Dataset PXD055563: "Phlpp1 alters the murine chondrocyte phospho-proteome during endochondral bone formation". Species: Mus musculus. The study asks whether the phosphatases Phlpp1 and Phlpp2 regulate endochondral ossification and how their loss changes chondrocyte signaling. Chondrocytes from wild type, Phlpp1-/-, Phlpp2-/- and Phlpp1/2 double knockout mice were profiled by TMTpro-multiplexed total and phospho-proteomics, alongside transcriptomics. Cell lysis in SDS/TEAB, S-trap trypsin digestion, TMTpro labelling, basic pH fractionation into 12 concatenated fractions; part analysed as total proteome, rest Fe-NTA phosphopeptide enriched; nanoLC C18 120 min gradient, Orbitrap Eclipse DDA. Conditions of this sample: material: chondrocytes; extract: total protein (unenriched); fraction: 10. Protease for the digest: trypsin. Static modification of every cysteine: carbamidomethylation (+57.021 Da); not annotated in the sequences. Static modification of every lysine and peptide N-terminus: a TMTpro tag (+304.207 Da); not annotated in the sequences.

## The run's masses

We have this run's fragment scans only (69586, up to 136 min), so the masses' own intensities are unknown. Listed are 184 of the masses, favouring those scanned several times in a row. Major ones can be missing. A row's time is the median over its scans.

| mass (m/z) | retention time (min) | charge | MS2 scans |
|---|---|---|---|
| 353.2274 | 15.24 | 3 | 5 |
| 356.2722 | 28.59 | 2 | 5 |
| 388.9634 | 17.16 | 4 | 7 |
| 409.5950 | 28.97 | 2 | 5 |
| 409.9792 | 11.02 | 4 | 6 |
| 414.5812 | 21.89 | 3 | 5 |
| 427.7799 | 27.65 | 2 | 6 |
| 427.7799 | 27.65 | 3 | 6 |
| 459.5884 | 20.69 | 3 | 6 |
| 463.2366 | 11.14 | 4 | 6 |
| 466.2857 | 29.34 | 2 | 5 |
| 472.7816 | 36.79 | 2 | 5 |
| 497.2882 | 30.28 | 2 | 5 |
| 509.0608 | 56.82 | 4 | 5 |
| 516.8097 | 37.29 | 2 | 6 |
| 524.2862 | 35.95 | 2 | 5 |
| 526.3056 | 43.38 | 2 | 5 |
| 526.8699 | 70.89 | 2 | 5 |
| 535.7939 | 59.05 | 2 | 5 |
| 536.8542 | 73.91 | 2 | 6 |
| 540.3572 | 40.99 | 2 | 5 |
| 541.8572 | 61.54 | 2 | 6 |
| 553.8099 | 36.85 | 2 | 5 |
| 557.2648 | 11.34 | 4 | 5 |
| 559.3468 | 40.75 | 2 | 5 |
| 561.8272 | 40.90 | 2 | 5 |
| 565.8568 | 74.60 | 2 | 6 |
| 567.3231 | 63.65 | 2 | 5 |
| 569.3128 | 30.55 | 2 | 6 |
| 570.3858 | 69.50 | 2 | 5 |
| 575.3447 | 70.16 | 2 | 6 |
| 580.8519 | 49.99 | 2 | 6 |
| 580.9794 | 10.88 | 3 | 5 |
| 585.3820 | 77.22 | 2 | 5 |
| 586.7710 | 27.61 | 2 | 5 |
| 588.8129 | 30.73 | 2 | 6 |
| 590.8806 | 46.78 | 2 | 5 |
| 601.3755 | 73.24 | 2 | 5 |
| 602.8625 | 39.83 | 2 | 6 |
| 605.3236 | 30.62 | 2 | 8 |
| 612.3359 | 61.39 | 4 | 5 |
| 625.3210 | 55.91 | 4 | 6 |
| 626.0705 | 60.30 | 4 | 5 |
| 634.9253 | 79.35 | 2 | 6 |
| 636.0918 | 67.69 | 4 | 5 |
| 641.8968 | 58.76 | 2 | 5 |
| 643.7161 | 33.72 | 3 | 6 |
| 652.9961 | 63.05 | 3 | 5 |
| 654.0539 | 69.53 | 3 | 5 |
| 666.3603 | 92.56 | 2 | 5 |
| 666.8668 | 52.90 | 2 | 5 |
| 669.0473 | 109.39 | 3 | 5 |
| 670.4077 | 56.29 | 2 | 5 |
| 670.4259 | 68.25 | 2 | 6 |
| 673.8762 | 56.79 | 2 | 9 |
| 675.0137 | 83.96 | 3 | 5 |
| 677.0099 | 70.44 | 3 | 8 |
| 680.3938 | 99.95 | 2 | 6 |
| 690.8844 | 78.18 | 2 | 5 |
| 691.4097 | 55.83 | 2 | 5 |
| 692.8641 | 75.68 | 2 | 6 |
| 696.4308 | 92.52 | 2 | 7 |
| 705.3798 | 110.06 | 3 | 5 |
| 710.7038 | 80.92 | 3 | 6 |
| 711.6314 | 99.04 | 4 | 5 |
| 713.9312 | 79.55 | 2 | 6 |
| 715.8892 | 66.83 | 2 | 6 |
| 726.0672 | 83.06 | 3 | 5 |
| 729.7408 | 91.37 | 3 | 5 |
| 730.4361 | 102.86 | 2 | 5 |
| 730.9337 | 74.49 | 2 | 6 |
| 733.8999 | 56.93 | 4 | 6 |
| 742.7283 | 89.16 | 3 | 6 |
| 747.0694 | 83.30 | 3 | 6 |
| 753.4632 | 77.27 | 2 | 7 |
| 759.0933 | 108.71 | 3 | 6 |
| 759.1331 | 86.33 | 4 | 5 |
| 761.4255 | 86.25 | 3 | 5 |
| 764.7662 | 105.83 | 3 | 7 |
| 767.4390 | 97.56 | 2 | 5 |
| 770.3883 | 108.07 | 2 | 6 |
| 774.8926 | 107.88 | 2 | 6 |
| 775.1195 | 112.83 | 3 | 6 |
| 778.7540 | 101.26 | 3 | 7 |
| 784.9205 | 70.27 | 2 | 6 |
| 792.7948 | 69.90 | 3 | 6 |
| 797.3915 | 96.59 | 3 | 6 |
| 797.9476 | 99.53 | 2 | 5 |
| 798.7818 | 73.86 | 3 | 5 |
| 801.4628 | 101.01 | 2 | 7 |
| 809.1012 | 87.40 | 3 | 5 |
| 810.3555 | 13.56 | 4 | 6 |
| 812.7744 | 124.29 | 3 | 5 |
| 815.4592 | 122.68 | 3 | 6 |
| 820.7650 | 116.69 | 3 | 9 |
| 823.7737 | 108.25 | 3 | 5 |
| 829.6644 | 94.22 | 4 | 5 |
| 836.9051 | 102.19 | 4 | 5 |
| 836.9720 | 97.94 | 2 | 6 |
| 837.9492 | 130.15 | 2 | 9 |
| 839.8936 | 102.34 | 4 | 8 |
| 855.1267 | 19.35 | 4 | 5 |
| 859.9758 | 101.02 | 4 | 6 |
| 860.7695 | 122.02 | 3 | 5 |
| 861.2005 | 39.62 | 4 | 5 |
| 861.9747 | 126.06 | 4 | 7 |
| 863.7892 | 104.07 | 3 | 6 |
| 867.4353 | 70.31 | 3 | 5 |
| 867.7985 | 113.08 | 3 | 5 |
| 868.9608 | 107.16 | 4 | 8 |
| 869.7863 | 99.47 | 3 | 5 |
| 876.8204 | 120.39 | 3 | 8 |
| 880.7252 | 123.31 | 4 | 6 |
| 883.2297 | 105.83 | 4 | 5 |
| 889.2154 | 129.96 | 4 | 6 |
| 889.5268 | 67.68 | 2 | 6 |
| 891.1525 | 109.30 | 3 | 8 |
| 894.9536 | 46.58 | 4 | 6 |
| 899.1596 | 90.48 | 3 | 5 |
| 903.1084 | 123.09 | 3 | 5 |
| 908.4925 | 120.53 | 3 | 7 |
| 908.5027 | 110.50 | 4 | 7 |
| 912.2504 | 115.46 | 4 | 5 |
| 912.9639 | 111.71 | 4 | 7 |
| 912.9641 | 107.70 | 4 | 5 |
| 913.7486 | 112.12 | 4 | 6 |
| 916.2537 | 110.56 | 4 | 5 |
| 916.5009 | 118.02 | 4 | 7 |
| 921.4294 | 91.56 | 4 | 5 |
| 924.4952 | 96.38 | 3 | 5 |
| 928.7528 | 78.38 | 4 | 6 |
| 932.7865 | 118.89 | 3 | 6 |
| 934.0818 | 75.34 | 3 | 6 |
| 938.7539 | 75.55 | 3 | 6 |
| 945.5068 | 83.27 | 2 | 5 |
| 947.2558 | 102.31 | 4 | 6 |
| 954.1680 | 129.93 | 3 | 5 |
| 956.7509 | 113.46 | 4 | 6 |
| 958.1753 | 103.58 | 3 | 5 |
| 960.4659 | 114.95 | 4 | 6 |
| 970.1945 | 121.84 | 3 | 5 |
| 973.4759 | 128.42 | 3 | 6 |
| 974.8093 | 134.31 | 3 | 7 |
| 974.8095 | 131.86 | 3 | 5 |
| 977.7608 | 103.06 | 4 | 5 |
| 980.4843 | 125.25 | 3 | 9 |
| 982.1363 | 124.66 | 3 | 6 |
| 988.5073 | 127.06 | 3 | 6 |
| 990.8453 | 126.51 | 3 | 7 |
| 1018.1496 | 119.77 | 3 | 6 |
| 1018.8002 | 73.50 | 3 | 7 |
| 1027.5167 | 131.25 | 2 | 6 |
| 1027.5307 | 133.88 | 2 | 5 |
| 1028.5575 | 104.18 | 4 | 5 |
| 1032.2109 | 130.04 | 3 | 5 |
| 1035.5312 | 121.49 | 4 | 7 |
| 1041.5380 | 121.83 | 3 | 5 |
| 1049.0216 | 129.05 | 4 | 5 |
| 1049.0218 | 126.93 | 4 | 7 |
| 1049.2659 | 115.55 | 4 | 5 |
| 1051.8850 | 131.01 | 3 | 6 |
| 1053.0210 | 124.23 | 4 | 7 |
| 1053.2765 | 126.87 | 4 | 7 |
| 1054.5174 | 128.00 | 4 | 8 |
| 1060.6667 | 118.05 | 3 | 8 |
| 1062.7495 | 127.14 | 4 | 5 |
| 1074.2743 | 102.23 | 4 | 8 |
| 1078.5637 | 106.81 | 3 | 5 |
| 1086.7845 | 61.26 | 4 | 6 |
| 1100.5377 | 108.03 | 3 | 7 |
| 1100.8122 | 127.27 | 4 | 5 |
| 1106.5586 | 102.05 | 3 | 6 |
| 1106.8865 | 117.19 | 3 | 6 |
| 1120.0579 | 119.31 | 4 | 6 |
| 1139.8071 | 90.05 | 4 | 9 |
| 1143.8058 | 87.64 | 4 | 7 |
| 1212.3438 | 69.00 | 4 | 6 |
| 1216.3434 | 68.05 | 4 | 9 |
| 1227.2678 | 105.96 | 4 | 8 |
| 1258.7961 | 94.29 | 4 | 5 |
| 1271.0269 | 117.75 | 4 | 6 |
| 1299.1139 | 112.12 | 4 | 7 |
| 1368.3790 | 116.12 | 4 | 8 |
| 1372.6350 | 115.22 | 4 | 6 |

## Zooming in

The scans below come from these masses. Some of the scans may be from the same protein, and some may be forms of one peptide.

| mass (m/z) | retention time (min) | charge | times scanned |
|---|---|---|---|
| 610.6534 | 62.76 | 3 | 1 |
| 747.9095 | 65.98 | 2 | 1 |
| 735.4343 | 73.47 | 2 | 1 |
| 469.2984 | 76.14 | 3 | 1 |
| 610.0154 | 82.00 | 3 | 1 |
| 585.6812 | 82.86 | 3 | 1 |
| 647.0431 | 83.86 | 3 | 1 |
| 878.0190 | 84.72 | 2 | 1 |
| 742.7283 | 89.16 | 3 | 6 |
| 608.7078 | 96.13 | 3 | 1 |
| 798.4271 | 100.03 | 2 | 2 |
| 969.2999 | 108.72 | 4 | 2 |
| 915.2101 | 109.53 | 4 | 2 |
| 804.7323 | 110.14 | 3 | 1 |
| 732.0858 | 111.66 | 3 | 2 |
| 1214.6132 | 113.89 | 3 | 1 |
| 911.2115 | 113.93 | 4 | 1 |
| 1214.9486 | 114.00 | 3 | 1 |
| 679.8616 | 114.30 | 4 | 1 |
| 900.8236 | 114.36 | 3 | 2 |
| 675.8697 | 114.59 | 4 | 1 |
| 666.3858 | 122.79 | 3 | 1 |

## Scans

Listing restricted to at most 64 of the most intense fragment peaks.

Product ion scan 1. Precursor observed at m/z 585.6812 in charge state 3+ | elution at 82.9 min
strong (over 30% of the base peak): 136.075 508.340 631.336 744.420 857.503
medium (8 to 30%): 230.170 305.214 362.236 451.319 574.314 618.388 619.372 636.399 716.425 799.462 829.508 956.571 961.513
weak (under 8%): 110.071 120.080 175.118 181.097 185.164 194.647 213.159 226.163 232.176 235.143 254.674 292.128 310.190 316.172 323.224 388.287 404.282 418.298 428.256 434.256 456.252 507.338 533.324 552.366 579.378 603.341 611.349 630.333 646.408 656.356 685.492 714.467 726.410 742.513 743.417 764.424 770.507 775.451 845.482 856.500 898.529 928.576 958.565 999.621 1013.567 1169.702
Sequences that fit:
1) GPN(+0.98)GLLVYQGK (0.98)
Assignments:
* 744.42 = b5
* 508.34 = y2
* 857.50 = b6
* 631.34 = b4
* 136.08 = immonium Y
* 451.32 = y1
* 574.31 = b3
* 799.46 = y4
* 636.40 = y3
* 716.43 = a5
* 619.37 = y3-NH3
* 956.57 = b7
* 618.39 = y3-H2O
* 829.51 = a6
* 362.24 = b1
* 305.21 = intact tag
* 292.13 = int. YQ
* 213.16 = int. LV
* 185.16 = int. LV-CO
* 928.58 = a7
* 898.53 = y5
* 254.67 = y2++
* 226.16 = y1++
* 603.34 = a4
* 310.19 = y3-NH3++
* 726.41 = b5-H2O

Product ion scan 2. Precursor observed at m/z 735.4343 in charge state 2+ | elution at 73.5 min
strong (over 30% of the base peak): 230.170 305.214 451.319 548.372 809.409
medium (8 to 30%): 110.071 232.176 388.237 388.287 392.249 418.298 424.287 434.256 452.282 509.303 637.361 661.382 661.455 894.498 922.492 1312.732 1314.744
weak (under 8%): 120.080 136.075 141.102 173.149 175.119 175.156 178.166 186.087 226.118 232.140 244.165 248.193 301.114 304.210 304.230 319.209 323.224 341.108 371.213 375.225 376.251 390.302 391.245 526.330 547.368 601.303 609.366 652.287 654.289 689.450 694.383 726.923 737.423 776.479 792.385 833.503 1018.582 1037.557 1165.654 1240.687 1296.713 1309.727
Sequences that fit:
1) FGQGDLPK (0.99)
Assignments:
* 548.37 = y2
* 809.41 = b5
* 305.21 = intact tag
* 451.32 = y1
* 452.28 = b1
* 424.29 = a1
* 661.46 = y3
* 922.49 = b6
* 637.36 = b3
* 509.30 = b2
* 894.50 = a6
* 609.37 = a3
* 1018.58 = y7
* 120.08 = immonium F
* 833.50 = y5
* 694.38 = b4
* 186.09 = int. GQ
* 301.11 = int. QGD
* 776.48 = y4
* 792.39 = b5-NH3
* 726.92 = precursor-NH3++

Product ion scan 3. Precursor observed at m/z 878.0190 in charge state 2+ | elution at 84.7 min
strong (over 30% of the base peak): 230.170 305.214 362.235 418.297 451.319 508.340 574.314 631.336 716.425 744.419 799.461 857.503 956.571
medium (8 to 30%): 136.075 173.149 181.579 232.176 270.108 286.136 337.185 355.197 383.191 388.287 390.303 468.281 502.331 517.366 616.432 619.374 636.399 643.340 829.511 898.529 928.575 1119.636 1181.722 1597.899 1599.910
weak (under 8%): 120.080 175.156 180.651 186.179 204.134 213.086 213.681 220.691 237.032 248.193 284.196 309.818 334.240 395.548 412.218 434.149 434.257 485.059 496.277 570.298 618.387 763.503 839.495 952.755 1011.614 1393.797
The same neutral mass as scan 1, at another charge, but 2 min later. Recurring here: scan 1's b5, b6, b7, y1, y2, y3, y4 and y5.
Sequences that fit:
1) GPN(+0.98)GLLVYQGK (0.98)
Assignments:
* 744.42 = b5
* 574.31 = b3
* 857.50 = b6
* 305.21 = intact tag
* 631.34 = b4
* 362.24 = b1
* 508.34 = y2
* 799.46 = y4
* 716.43 = a5
* 956.57 = b7
* 451.32 = y1
* 270.11 = int. PN(+0.98)G
* 636.40 = y3
* 1181.72 = y8
* 898.53 = y5
* 829.51 = a6
* 383.19 = int. PN(+0.98)GL
* 1119.64 = b8
* 619.37 = y3-NH3
* 136.08 = immonium Y
* 928.58 = a7
* 839.50 = b6-H2O
* 1011.61 = y6
* 1393.80 = y10
* 496.28 = int. PN(+0.98)GLL
* 618.39 = y3-H2O
* 334.24 = a1
* 284.20 = int. GLL
* 213.09 = int. PN(+0.98)

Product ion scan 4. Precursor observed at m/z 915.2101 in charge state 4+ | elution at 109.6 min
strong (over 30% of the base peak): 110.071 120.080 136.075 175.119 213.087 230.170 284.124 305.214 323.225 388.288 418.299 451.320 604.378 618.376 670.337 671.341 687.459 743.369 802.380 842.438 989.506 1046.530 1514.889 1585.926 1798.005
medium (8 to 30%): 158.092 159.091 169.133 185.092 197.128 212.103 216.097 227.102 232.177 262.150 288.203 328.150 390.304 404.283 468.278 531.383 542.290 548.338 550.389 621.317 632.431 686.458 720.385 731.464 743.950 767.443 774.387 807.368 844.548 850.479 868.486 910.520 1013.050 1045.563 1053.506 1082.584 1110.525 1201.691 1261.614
Sequences that fit:
1) LWYTVDKAPDAWDYSQGFVNEEM(+15.99)IR (0.99)
Assignments:
* 418.30 = b1
* 1585.93 = b8
* 1046.53 = y9-CH4SO
* 305.21 = intact tag
* 136.08 = immonium Y
* 1514.89 = b7
* 175.12 = y1
* 743.37 = y6-CH4SO
* 120.08 = immonium F
* 604.38 = b2
* 1798.01 = b10
* 284.12 = int. APD
* 842.44 = y7-CH4SO
* 989.51 = y8-CH4SO
* 767.44 = b3
* 159.09 = immonium W
* 807.37 = y6
* 1082.58 = b6
* 1261.61 = y11-CH4SO
* 390.30 = a1
* 868.49 = b4
* 1053.51 = y8
* 850.48 = b4-H2O
* 288.20 = y2
* 1110.53 = y9
* 158.09 = y1-NH3

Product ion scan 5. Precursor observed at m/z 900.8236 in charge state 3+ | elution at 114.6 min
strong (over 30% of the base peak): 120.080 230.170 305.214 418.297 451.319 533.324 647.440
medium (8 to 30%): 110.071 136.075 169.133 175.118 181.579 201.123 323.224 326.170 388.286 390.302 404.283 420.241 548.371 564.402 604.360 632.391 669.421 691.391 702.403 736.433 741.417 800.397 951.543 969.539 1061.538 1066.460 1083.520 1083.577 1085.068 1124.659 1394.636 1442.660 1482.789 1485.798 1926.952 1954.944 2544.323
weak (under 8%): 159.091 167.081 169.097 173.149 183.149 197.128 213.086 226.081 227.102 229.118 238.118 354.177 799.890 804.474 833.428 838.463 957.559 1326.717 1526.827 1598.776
Sequences that fit:
1) LDGNELDLSLSDLNEVPVK + a sodium ion in place of a proton (+21.982 Da) (site open) (0.90)
Assignments:
* 451.32 = y1
* 533.32 = b2
* 305.21 = intact tag
* 647.44 = y3
* 418.30 = b1
* 1954.94 = b15
* 1061.54 = b7
* 1926.95 = a15
* 390.30 = a1
* 326.17 = int. EVP
* 1326.72 = y9
* 1598.78 = b12
* 833.43 = b5
* 1526.83 = y11

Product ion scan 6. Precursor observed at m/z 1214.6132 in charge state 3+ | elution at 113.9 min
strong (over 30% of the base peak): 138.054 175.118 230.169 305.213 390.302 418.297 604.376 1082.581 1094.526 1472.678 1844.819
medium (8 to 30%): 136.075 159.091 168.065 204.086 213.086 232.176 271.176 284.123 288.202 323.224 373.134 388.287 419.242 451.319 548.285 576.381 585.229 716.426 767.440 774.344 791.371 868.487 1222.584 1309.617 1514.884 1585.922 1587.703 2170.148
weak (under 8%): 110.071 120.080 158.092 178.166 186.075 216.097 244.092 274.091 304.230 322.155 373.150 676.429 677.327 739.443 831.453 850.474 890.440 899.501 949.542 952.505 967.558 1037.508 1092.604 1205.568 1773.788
Against scan 4, the neutral mass is about 15.99 Da lighter. Shared peaks include that scan's b2, b3, b4, b6, b7, b8, y1 and y2. Shifted by that mass: scan 4's y6 to 791.37, y8 to 1037.51, y9 to 1094.53.
Sequences that fit:
1) LWYTVDKAPDAWDYSQGFVNEEMIR (0.99)
Assignments:
* 418.30 = b1
* 1472.68 = y12
* 305.21 = intact tag
* 604.38 = b2
* 1844.82 = y15
* 390.30 = a1
* 175.12 = y1
* 1082.58 = b6
* 1094.53 = y9
* 548.29 = y4
* 1309.62 = y11
* 767.44 = b3
* 419.24 = y3
* 1587.70 = y13
* 868.49 = b4
* 774.34 = y6-NH3
* 576.38 = a2
* 1514.88 = b7
* 284.12 = int. APD
* 1585.92 = b8
* 136.08 = immonium Y
* 1222.58 = y10
* 2170.15 = b13
* 213.09 = int. PD
* 373.13 = int. NEE
* 791.37 = y6
* 585.23 = int. PDAWD
* 271.18 = y2-NH3
* 159.09 = immonium W
* 288.20 = y2
* 716.43 = int. DKAP
* 899.50 = b10++
* 890.44 = y7
* 216.10 = int. SQ
* 739.44 = a3
* 158.09 = y1-NH3
* 850.47 = b4-H2O
* 677.33 = y5
* 120.08 = immonium F
* 967.56 = b5
* 373.15 = int. DAW
* 949.54 = b5-H2O
* 1205.57 = y10-NH3
* 1773.79 = y14
* 1037.51 = y8
* 244.09 = int. NE

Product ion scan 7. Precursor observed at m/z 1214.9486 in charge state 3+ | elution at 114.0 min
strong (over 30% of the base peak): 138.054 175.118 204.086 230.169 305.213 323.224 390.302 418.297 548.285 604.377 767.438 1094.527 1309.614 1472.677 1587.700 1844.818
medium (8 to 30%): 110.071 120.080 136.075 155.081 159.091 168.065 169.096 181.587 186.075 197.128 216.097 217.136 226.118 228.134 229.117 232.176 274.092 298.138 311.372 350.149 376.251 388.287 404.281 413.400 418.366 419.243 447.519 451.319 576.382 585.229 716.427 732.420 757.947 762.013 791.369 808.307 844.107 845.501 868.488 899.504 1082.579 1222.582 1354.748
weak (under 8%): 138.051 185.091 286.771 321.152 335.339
Sequences that fit:
1) LWYTVDKAPDAWDYSQGFVNEEMIR at M+1 (0.99)
Assignments:
* 418.30 = b1
* 305.21 = intact tag
* 1472.68 = y12
* 175.12 = y1
* 390.30 = a1
* 767.44 = b3
* 604.38 = b2
* 1587.70 = y13
* 1844.82 = y15
* 548.29 = y4
* 1094.53 = y9
* 1309.61 = y11
* 1082.58 = b6
* 576.38 = a2
* 791.37 = y6
* 159.09 = immonium W
* 169.10 = int. AP
* 136.08 = immonium Y
* 585.23 = int. PDAWD
* 120.08 = immonium F
* 757.95 = b7++
* 868.49 = b4
* 899.50 = b10++
* 350.15 = int. WY
* 216.10 = int. SQ
* 1222.58 = y10
* 419.24 = y3
* 716.43 = int. DKAP

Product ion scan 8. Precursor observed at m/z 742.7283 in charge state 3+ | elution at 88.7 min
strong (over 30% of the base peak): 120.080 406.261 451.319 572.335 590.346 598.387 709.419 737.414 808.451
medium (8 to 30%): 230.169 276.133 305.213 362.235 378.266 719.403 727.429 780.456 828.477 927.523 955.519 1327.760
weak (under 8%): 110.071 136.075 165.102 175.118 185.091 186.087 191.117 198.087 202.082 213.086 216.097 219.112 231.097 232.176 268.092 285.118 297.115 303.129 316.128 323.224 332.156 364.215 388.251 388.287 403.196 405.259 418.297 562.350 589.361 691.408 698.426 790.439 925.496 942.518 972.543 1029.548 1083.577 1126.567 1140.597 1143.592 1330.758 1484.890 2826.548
Sequences that fit:
1) TPSFAFQGGSNTEFK (0.99)
Assignments:
* 808.45 = b5
* 120.08 = immonium F
* 406.26 = b1
* 598.39 = y2
* 737.41 = b4
* 451.32 = y1
* 590.35 = b3
* 572.34 = b3-H2O
* 709.42 = y3-H2O
* 955.52 = b6
* 719.40 = b4-H2O
* 727.43 = y3
* 305.21 = intact tag
* 828.48 = y4
* 780.46 = a5
* 276.13 = int. FQ
* 378.27 = a1
* 927.52 = a6
* 1143.59 = y8
* 1083.58 = b7
* 1140.60 = b8
* 191.12 = int. FA-CO
* 216.10 = int. NT
* 1126.57 = y8-NH3
* 202.08 = int. SN
* 562.35 = a3
* 925.50 = y5-NH3
* 403.20 = int. PSFA
* 285.12 = int. SNT-H2O
* 942.52 = y5
* 198.09 = int. NT-H2O
* 219.11 = int. FA
* 1029.55 = y6
* 213.09 = int. TE-H2O
* 186.09 = int. QG
* 303.13 = int. SNT
* 185.09 = int. PS
* 231.10 = int. TE
* 364.22 = y3++
* 790.44 = b5-H2O

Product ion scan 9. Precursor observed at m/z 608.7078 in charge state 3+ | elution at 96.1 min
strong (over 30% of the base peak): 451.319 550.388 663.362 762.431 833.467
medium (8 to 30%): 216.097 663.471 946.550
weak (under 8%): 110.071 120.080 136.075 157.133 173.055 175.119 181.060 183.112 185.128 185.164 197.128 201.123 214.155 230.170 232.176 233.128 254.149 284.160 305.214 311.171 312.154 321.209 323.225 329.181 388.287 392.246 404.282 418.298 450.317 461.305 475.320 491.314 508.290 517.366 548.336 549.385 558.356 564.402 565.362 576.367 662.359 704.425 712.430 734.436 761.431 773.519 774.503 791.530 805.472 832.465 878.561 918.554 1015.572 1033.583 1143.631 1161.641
Sequences that fit:
1) SVGDVALSQIVK (0.99)
Assignments:
* 833.47 = b6
* 663.36 = b4
* 550.39 = y2
* 762.43 = b5
* 451.32 = y1
* 663.47 = y3
* 946.55 = b7
* 216.10 = int. SQ
* 734.44 = a5
* 1015.57 = b8-H2O
* 305.21 = intact tag
* 1033.58 = b8
* 491.31 = b2
* 878.56 = y5
* 392.25 = b1
* 548.34 = b3
* 774.50 = y4-NH3
* 329.18 = int. LSQ
* 791.53 = y4
* 805.47 = a6
* 773.52 = y4-H2O
* 201.12 = int. LS
* 1161.64 = b9
* 1143.63 = b9-H2O
* 183.11 = int. LS-H2O
* 157.13 = int. AL-CO
* 185.13 = int. AL
* 311.17 = int. LSQ-H2O
* 918.55 = a7
* 173.06 = int. GD

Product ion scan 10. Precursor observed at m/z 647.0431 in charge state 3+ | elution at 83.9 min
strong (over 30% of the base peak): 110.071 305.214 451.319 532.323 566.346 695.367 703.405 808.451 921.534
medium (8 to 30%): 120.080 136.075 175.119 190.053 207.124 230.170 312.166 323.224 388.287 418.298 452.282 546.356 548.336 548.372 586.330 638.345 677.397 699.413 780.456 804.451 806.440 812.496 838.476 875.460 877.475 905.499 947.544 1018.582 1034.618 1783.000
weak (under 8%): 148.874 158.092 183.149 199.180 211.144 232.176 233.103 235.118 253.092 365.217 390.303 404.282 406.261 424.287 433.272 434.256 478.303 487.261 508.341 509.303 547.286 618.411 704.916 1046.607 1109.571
Sequences that fit:
1) FGEGIIITTHDK (0.99)
Assignments:
* 808.45 = b5
* 695.37 = b4
* 451.32 = y1
* 703.41 = y3
* 921.53 = b6
* 566.35 = y2
* 110.07 = immonium H
* 305.21 = intact tag
* 780.46 = a5
* 638.35 = b3
* 804.45 = y4
* 905.50 = y5
* 120.08 = immonium F
* 452.28 = b1
* 548.34 = y2-H2O
* 1034.62 = b7
* 1018.58 = y6
* 509.30 = b2
* 253.09 = int. HD
* 424.29 = a1

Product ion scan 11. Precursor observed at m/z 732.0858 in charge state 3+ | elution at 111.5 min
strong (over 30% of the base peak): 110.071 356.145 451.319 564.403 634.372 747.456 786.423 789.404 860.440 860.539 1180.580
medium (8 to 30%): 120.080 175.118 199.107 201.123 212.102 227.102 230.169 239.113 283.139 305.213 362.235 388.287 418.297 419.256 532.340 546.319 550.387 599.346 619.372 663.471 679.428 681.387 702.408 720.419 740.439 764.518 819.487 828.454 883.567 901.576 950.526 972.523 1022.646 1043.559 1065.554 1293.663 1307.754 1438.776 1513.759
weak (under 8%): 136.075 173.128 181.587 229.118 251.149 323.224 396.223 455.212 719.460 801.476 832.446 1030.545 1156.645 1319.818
Sequences that fit:
1) NLSTVMDDIHTVLK (0.99)
Assignments:
* 451.32 = y1
* 1180.58 = b8
* 564.40 = y2
* 110.07 = immonium H
* 764.52 = y4
* 663.47 = y3
* 720.42 = b4
* 819.49 = b5
* 1293.66 = b9
* 305.21 = intact tag
* 419.26 = b1
* 702.41 = b4-H2O
* 1513.76 = b11-H2O
* 619.37 = b3
* 883.57 = y5-H2O
* 532.34 = b2
* 1065.55 = b7
* 901.58 = y5
* 950.53 = b6
* 801.48 = b5-H2O
Further peaks fit a co-eluting peptide: GPSADGALGVSISAPGGAIASVPNWTLR [z=4] - y1 175.12, b3 546.32, y6 786.42, b6 789.40, b7 860.44, y8 972.52, b9 1030.55, y9 1043.56, y10 1156.65, y14 1438.78

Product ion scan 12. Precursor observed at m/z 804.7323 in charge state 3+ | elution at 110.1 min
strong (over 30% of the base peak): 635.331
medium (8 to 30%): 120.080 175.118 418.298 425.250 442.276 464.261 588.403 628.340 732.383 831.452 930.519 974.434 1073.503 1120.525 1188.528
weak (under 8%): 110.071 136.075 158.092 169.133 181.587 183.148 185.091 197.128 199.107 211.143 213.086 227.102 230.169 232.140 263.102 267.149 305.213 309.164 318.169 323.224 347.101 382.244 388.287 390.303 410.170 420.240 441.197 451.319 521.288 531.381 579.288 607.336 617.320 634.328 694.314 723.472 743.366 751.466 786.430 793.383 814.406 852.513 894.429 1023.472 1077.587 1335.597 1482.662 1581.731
Sequences that fit:
1) DTNPVVFFDVCADGEPLGR (0.99)
Assignments:
* 635.33 = b3
* 628.34 = y6
* 442.28 = y4
* 831.45 = b5
* 732.38 = b4
* 120.08 = immonium F
* 974.43 = y9
* 930.52 = b6
* 425.25 = y4-NH3
* 1188.53 = y11
* 1073.50 = y10
* 175.12 = y1
* 814.41 = y8
* 420.24 = b1
* 1482.66 = y13
* 305.21 = intact tag
* 521.29 = b2
* 1335.60 = y12
* 743.37 = y7
* 169.13 = int. PV-CO
* 410.17 = int. FFD
* 607.34 = a3
* 183.15 = int. PL-CO
* 1581.73 = y14
* 232.14 = y2
* 227.10 = int. EP
* 347.10 = int. CAD
* 211.14 = int. PL
* 617.32 = b3-H2O
* 197.13 = int. PV
* 158.09 = y1-NH3
* 199.11 = int. EP-CO
* 1077.59 = b7
* 263.10 = int. FD

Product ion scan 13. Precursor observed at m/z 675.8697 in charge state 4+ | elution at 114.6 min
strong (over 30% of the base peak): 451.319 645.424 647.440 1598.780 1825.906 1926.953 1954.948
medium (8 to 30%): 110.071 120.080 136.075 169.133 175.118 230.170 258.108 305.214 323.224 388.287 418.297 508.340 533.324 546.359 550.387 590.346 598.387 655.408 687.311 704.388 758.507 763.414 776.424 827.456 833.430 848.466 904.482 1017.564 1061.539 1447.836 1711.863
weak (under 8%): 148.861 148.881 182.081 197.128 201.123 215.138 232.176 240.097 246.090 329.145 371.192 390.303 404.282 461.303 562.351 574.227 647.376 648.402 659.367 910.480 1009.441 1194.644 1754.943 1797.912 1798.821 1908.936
The same neutral mass as scan 5, at another charge and at about the same time. Shared peaks include scan 5's b1, b2, b5, b7, b12, b15, y1 and y3.
Sequences that fit:
1) LDGNELDLSLSDLNEVPVK and a sodium ion in place of a proton (+21.982 Da), position not fixed by the fragments (0.90)
Assignments:
* 647.44 = y3
* 451.32 = y1
* 1598.78 = b12
* 1954.95 = b15
* 1825.91 = b14
* 1926.95 = a15
* 418.30 = b1
* 550.39 = y2
* 833.43 = b5
* 305.21 = intact tag
* 533.32 = b2
* 704.39 = b4
* 169.13 = int. VP-CO
* 1711.86 = b13
* 1061.54 = b7
* 590.35 = b3
* 562.35 = a3
* 390.30 = a1
* 197.13 = int. VP
* 1754.94 = y13
* 201.12 = int. LS
* 1797.91 = a14

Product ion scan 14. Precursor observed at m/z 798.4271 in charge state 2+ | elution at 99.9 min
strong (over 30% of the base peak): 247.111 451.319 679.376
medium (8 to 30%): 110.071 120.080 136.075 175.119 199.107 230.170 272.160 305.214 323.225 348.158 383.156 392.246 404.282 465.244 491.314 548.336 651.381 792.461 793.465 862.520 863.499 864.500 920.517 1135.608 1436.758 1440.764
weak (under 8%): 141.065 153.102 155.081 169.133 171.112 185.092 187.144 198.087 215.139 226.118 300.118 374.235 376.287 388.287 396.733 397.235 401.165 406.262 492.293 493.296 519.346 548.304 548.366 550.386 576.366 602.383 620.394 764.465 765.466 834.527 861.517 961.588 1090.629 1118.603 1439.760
Sequences that fit:
1) SVGMIAGGTGITPM (0.99)
Assignments:
* 679.38 = b4
* 247.11 = y2
* 548.34 = b3
* 392.25 = b1
* 792.46 = b5
* 305.21 = intact tag
* 1135.61 = b10
* 491.31 = b2
* 651.38 = a4
* 863.50 = b6
* 920.52 = b7
* 348.16 = y3
* 272.16 = int. TGI
* 764.47 = a5

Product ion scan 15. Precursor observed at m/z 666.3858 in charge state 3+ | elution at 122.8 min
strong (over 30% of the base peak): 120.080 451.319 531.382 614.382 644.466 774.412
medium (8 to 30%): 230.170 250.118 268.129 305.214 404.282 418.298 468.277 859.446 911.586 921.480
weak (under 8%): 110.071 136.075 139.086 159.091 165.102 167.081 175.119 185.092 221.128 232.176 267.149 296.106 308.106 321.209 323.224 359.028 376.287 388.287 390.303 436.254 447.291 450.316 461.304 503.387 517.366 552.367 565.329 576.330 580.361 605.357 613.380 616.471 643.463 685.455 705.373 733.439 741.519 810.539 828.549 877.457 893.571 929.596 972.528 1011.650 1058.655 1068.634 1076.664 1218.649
Sequences that fit:
1) LLLPSTFFCYK (0.99)
Assignments:
* 644.47 = b3
* 451.32 = y1
* 531.38 = b2
* 120.08 = immonium F
* 614.38 = y2
* 774.41 = y3
* 911.59 = b6-H2O
* 418.30 = b1
* 921.48 = y4
* 305.21 = intact tag
* 929.60 = b6
* 136.08 = immonium Y
* 810.54 = b5-H2O
* 616.47 = a3
* 390.30 = a1
* 167.08 = int. PS-H2O
* 828.55 = b5
* 741.52 = b4
* 1076.66 = b7
* 308.11 = int. FC
* 1058.66 = b7-H2O
* 503.39 = a2
* 185.09 = int. PS
Further peaks fit a co-eluting peptide: GVDEATIIDILTK [z=3] - b2 461.30, y2 552.37, b3 576.33, b4 705.37, b6 877.46, b9 1218.65

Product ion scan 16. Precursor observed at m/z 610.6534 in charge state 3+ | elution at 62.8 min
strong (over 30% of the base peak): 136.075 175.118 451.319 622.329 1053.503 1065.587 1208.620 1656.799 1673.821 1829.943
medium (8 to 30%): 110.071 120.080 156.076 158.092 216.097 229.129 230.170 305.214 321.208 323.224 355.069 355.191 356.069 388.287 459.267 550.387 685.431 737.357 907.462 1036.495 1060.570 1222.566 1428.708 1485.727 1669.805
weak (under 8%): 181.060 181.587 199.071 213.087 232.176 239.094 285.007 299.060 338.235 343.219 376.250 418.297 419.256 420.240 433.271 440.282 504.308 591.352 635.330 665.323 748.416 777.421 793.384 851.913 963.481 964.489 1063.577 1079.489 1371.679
Sequences that fit:
1) FRGEEGLDYGGVAR (0.99)
Assignments:
* 622.33 = y6
* 1829.94 = precursor
* 175.12 = y1
* 136.08 = immonium Y
* 1208.62 = b8
* 305.21 = intact tag
* 907.46 = y9
* 1485.73 = b11
* 1222.57 = y12
* 120.08 = immonium F
* 158.09 = y1-NH3
* 737.36 = y7
* 1036.50 = y10
* 229.13 = y2-NH3
* 459.27 = y5
* 1428.71 = b10
* 777.42 = b4-NH3
* 1371.68 = b9
* 963.48 = b6-NH3
* 591.35 = b2-NH3

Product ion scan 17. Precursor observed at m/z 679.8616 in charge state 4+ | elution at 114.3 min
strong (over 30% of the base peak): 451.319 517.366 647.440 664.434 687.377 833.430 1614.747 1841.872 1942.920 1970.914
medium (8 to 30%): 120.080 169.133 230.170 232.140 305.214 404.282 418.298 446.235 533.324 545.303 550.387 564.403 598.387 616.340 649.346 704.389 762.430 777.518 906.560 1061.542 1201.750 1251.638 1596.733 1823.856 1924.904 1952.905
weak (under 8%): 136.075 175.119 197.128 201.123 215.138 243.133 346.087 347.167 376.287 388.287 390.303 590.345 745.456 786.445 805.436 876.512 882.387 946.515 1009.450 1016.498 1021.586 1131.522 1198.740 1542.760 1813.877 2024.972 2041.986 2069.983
Compared with scan 13, this peptide measures about 15.97 Da heavier. Shared peaks include scan 13's b2, b3, b4, b5, b7, y1, y2 and y3. Shifted by that mass: scan 13's b12 to 1614.75, b14 to 1841.87, b15 to 1970.91.
Sequences that fit:
1) LDGNELDLSLSDLNEVPVK + a calcium ion in place of two protons (+37.947 Da) (site open) (0.90)
Assignments:
* 647.44 = y3
* 451.32 = y1
* 1841.87 = b14
* 1942.92 = a15
* 1970.91 = b15
* 833.43 = b5
* 1614.75 = b12
* 550.39 = y2
* 1823.86 = b14-H2O
* 533.32 = b2
* 704.39 = b4
* 305.21 = intact tag
* 418.30 = b1
* 1061.54 = b7
* 169.13 = int. VP-CO
* 1596.73 = b12-H2O
* 1952.91 = b15-H2O
* 590.35 = b3
* 2041.99 = a16
* 946.52 = b6
* 197.13 = int. VP
* 243.13 = int. EL
* 805.44 = a5
* 201.12 = int. LS
* 1813.88 = a14
* 390.30 = a1
* 2069.98 = b16
* 215.14 = int. EL-CO

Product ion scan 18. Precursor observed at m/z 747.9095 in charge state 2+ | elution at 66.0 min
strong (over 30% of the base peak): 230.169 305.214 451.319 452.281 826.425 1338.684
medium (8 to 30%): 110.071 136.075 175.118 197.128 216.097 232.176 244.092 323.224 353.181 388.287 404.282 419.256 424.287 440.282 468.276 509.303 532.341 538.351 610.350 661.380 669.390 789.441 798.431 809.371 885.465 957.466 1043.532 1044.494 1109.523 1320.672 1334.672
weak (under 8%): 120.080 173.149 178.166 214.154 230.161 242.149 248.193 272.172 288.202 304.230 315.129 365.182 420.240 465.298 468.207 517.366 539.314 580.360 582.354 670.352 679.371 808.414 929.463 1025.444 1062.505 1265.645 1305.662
Sequences that fit:
1) FGTSEMSK (0.99)
Assignments:
* 305.21 = intact tag
* 451.32 = y1
* 826.43 = b5
* 452.28 = b1
* 424.29 = a1
* 538.35 = y2
* 798.43 = y4
* 669.39 = y3
* 509.30 = b2
* 1043.53 = y7
* 610.35 = b3
* 885.47 = y5
* 957.47 = b6
* 1044.49 = b7
* 808.41 = b5-H2O
* 679.37 = b4-H2O
* 120.08 = immonium F
* 929.46 = a6
* 582.35 = a3

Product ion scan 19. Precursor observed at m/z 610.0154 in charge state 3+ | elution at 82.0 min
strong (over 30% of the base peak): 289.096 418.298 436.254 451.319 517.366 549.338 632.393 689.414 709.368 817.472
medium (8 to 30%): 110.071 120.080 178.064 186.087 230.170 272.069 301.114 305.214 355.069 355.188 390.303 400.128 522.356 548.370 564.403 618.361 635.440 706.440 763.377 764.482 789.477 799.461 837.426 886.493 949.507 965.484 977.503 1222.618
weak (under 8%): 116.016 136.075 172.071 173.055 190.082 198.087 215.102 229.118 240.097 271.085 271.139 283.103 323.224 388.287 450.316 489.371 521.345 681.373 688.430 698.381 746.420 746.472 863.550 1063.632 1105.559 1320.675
Sequences that fit:
1) MICQQVEAIK (0.99)
Assignments:
* 451.32 = y1
* 549.34 = b2
* 436.25 = b1
* 709.37 = b3
* 564.40 = y2
* 837.43 = b4
* 965.48 = b5
* 635.44 = y3
* 764.48 = y4
* 305.21 = intact tag
* 863.55 = y5
* 746.47 = y4-H2O
* 681.37 = a3
* 521.35 = a2

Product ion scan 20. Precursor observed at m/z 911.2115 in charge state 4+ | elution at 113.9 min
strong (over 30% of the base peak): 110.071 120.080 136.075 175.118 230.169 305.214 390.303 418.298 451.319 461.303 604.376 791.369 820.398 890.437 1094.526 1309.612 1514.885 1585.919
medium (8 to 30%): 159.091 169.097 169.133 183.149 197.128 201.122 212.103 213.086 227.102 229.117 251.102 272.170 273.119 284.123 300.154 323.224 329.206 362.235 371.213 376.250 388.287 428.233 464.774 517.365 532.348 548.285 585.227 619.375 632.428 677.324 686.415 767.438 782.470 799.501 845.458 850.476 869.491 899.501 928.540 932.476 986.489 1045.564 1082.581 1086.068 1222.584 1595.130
Same neutral mass as scan 6, at another charge and at about the same time. The peaks in common include scan 6's y1, y4, y5, y6, y7, y9, y10 and y11.
Sequences that fit:
1) LWYTVDKAPDAWDYSQGFVNEEMIR (0.99)
Assignments:
* 1094.53 = y9
* 418.30 = b1
* 1585.92 = b8
* 305.21 = intact tag
* 136.08 = immonium Y
* 120.08 = immonium F
* 791.37 = y6
* 390.30 = a1
* 175.12 = y1
* 604.38 = b2
* 890.44 = y7
* 1514.89 = b7
* 1309.61 = y11
* 213.09 = int. PD
* 1222.58 = y10
* 159.09 = immonium W
* 284.12 = int. APD
* 201.12 = int. TV
* 899.50 = b10++
* 585.23 = int. PDAWD
* 251.10 = int. YS
* 169.10 = int. AP
* 1082.58 = b6
* 767.44 = b3
* 677.32 = y5
* 273.12 = int. SQG
* 850.48 = b4-H2O
* 548.29 = y4
* 619.38 = int. DKA

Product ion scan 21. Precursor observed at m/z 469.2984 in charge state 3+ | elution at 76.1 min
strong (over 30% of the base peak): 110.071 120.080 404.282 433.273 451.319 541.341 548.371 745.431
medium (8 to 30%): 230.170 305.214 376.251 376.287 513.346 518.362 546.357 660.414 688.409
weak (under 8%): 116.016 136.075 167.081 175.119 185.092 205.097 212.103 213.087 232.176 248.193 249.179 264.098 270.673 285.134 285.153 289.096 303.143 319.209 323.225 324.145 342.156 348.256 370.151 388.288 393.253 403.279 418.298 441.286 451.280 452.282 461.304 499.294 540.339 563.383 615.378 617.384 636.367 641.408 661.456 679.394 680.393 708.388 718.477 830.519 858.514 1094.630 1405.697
Sequences that fit:
1) VHFGLPK (0.99)
Assignments:
* 541.34 = b2
* 404.28 = b1
* 548.37 = y2
* 433.27 = y5++
* 745.43 = b4
* 110.07 = immonium H
* 451.32 = y1
* 120.08 = immonium F
* 513.35 = a2
* 305.21 = intact tag
* 688.41 = b3
* 376.29 = a1
* 660.41 = a3
* 830.52 = a5
* 718.48 = y4
* 205.10 = int. FG
* 285.13 = int. HF
* 342.16 = int. HFG
* 858.51 = b5
* 661.46 = y3

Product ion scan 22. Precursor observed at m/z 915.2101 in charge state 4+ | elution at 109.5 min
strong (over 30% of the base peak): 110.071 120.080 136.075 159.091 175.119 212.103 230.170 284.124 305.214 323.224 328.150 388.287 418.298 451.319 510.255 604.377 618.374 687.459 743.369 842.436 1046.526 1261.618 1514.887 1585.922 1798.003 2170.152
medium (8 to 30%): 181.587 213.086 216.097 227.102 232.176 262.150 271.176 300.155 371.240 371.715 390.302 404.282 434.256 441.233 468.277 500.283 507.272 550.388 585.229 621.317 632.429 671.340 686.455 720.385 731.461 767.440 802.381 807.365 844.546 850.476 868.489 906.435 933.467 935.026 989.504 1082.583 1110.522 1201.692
Same precursor as scan 4 and at about the same time. Recurring here: scan 4's b4, b6, b7, b8, b10, y1, y6 and y9.
Sequences that fit:
1) LWYTVDKAPDAWDYSQGFVNEEM(+15.99)IR (0.99)
Assignments:
* 418.30 = b1
* 1585.92 = b8
* 1046.53 = y9-CH4SO
* 136.08 = immonium Y
* 175.12 = y1
* 305.21 = intact tag
* 743.37 = y6-CH4SO
* 1514.89 = b7
* 120.08 = immonium F
* 842.44 = y7-CH4SO
* 1798.00 = b10
* 604.38 = b2
* 284.12 = int. APD
* 159.09 = immonium W
* 1261.62 = y11-CH4SO
* 2170.15 = b13
* 271.18 = y2-NH3
* 767.44 = b3
* 807.37 = y6
* 1082.58 = b6
* 585.23 = int. PDAWD
* 1110.52 = y9
* 989.50 = y8-CH4SO
* 390.30 = a1
* 868.49 = b4
* 371.24 = y3-CH4SO
* 850.48 = b4-H2O
* 906.44 = y7
* 935.03 = b11++
* 500.28 = y4-CH4SO

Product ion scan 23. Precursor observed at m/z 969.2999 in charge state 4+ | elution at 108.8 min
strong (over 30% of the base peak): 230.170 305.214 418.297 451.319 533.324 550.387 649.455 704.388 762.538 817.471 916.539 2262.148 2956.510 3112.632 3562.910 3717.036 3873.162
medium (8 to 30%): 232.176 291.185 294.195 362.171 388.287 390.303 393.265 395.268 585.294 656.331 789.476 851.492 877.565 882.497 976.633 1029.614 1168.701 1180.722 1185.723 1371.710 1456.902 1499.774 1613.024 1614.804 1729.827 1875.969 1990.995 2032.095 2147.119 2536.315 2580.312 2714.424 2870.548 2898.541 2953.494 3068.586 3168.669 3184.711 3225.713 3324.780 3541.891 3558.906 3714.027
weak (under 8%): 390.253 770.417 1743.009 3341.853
Sequences that fit:
1) IDGNLVIRPYTPVSSDDDKGFVDLVVK (0.99)
Assignments:
* 451.32 = y1
* 3112.63 = b23
* 550.39 = y2
* 533.32 = b2
* 2262.15 = b18
* 305.21 = intact tag
* 762.54 = y4
* 704.39 = b4
* 817.47 = b5
* 418.30 = b1
* 916.54 = b6
* 649.46 = y3
* 2147.12 = b17
* 877.57 = y5
* 1185.72 = b8
* 1029.61 = b7
* 2032.10 = b16
* 2898.54 = b21
* 3324.78 = b25
* 1613.02 = y9
* 2870.55 = a21
* 3225.71 = b24
* 390.30 = a1
* 1168.70 = b8-NH3
* 976.63 = y6
* 1180.72 = y8
* 362.17 = int. PYT
* 789.48 = a5
* 1743.01 = b13
* 3341.85 = y25

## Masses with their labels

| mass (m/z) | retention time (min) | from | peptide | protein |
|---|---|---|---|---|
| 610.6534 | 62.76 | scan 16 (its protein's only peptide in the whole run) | FRGEEGLDYGGVAR | Smurf1 (or a close relative) (rests on one peptide) |
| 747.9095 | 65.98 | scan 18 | FGTSEMSK | Ranbp2 |
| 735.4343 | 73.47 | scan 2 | FGQGDLPK | Ranbp2 |
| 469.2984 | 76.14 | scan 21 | VHFGLPK | Ascc3 |
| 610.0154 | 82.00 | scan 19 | MICQQVEAIK | Ranbp2 |
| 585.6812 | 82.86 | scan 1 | GPN(+0.98)GLLVYQGK | Cyb5r3 |
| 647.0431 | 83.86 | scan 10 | FGEGIIITTHDK | Ascc3 |
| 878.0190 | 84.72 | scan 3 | GPN(+0.98)GLLVYQGK | Cyb5r3 |
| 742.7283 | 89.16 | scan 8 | TPSFAFQGGSNTEFK | Ranbp2 |
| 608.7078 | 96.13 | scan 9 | SVGDVALSQIVK | Ascc3 |
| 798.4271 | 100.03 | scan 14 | SVGMIAGGTGITPM | Cyb5r3 |
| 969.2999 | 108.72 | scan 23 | IDGNLVIRPYTPVSSDDDKGFVDLVVK | Cyb5r3 |
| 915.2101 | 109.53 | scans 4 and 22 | LWYTVDKAPDAWDYSQGFVNEEM(+15.99)IR | Cyb5r3 |
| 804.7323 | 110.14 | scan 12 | DTNPVVFFDVCADGEPLGR | Ranbp2 |
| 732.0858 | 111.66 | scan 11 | NLSTVMDDIHTVLK | Ccar1 |
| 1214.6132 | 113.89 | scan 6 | LWYTVDKAPDAWDYSQGFVNEEMIR | Cyb5r3 |
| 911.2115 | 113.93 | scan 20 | LWYTVDKAPDAWDYSQGFVNEEMIR | Cyb5r3 |
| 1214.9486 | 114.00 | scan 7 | LWYTVDKAPDAWDYSQGFVNEEMIR at M+1 | Cyb5r3 |
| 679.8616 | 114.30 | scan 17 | LDGNELDLSLSDLNEVPVK and a calcium ion in place of two protons (+37.947 Da), position not fixed by the fragments | Lrrc59 |
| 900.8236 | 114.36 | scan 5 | LDGNELDLSLSDLNEVPVK + a sodium ion in place of a proton (+21.982 Da) (site open) | Lrrc59 |
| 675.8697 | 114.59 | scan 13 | LDGNELDLSLSDLNEVPVK + a sodium ion in place of a proton (+21.982 Da) (site open) | Lrrc59 |
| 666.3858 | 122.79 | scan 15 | LLLPSTFFCYK | Ranbp2 |

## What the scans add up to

- Scans 1, 3, 4, 6, 7, 14, 20, 22 and 23: 4 peptides of NADH-cytochrome b5 reductase 3 (Cyb5r3, Q9DCN2). These scans cover residues 85-111, 144-154, 174-187 and 235-259 of its 301 residues.
- Scans 2, 8, 12, 15, 18 and 19: 6 peptides of E3 SUMO-protein ligase RanBP2 (Ranbp2, Q9ERU9). These scans cover residues 813-822, 1449-1456, 1538-1545, 1704-1718, 2488-2498 and 2890-2908 of its 3053 residues.
- Scans 9, 10 and 21: 3 peptides of Activating signal cointegrator 1 complex subunit 3 (Ascc3, E9PZJ8). These scans cover residues 596-607, 862-873 and 2090-2096 of its 2198 residues.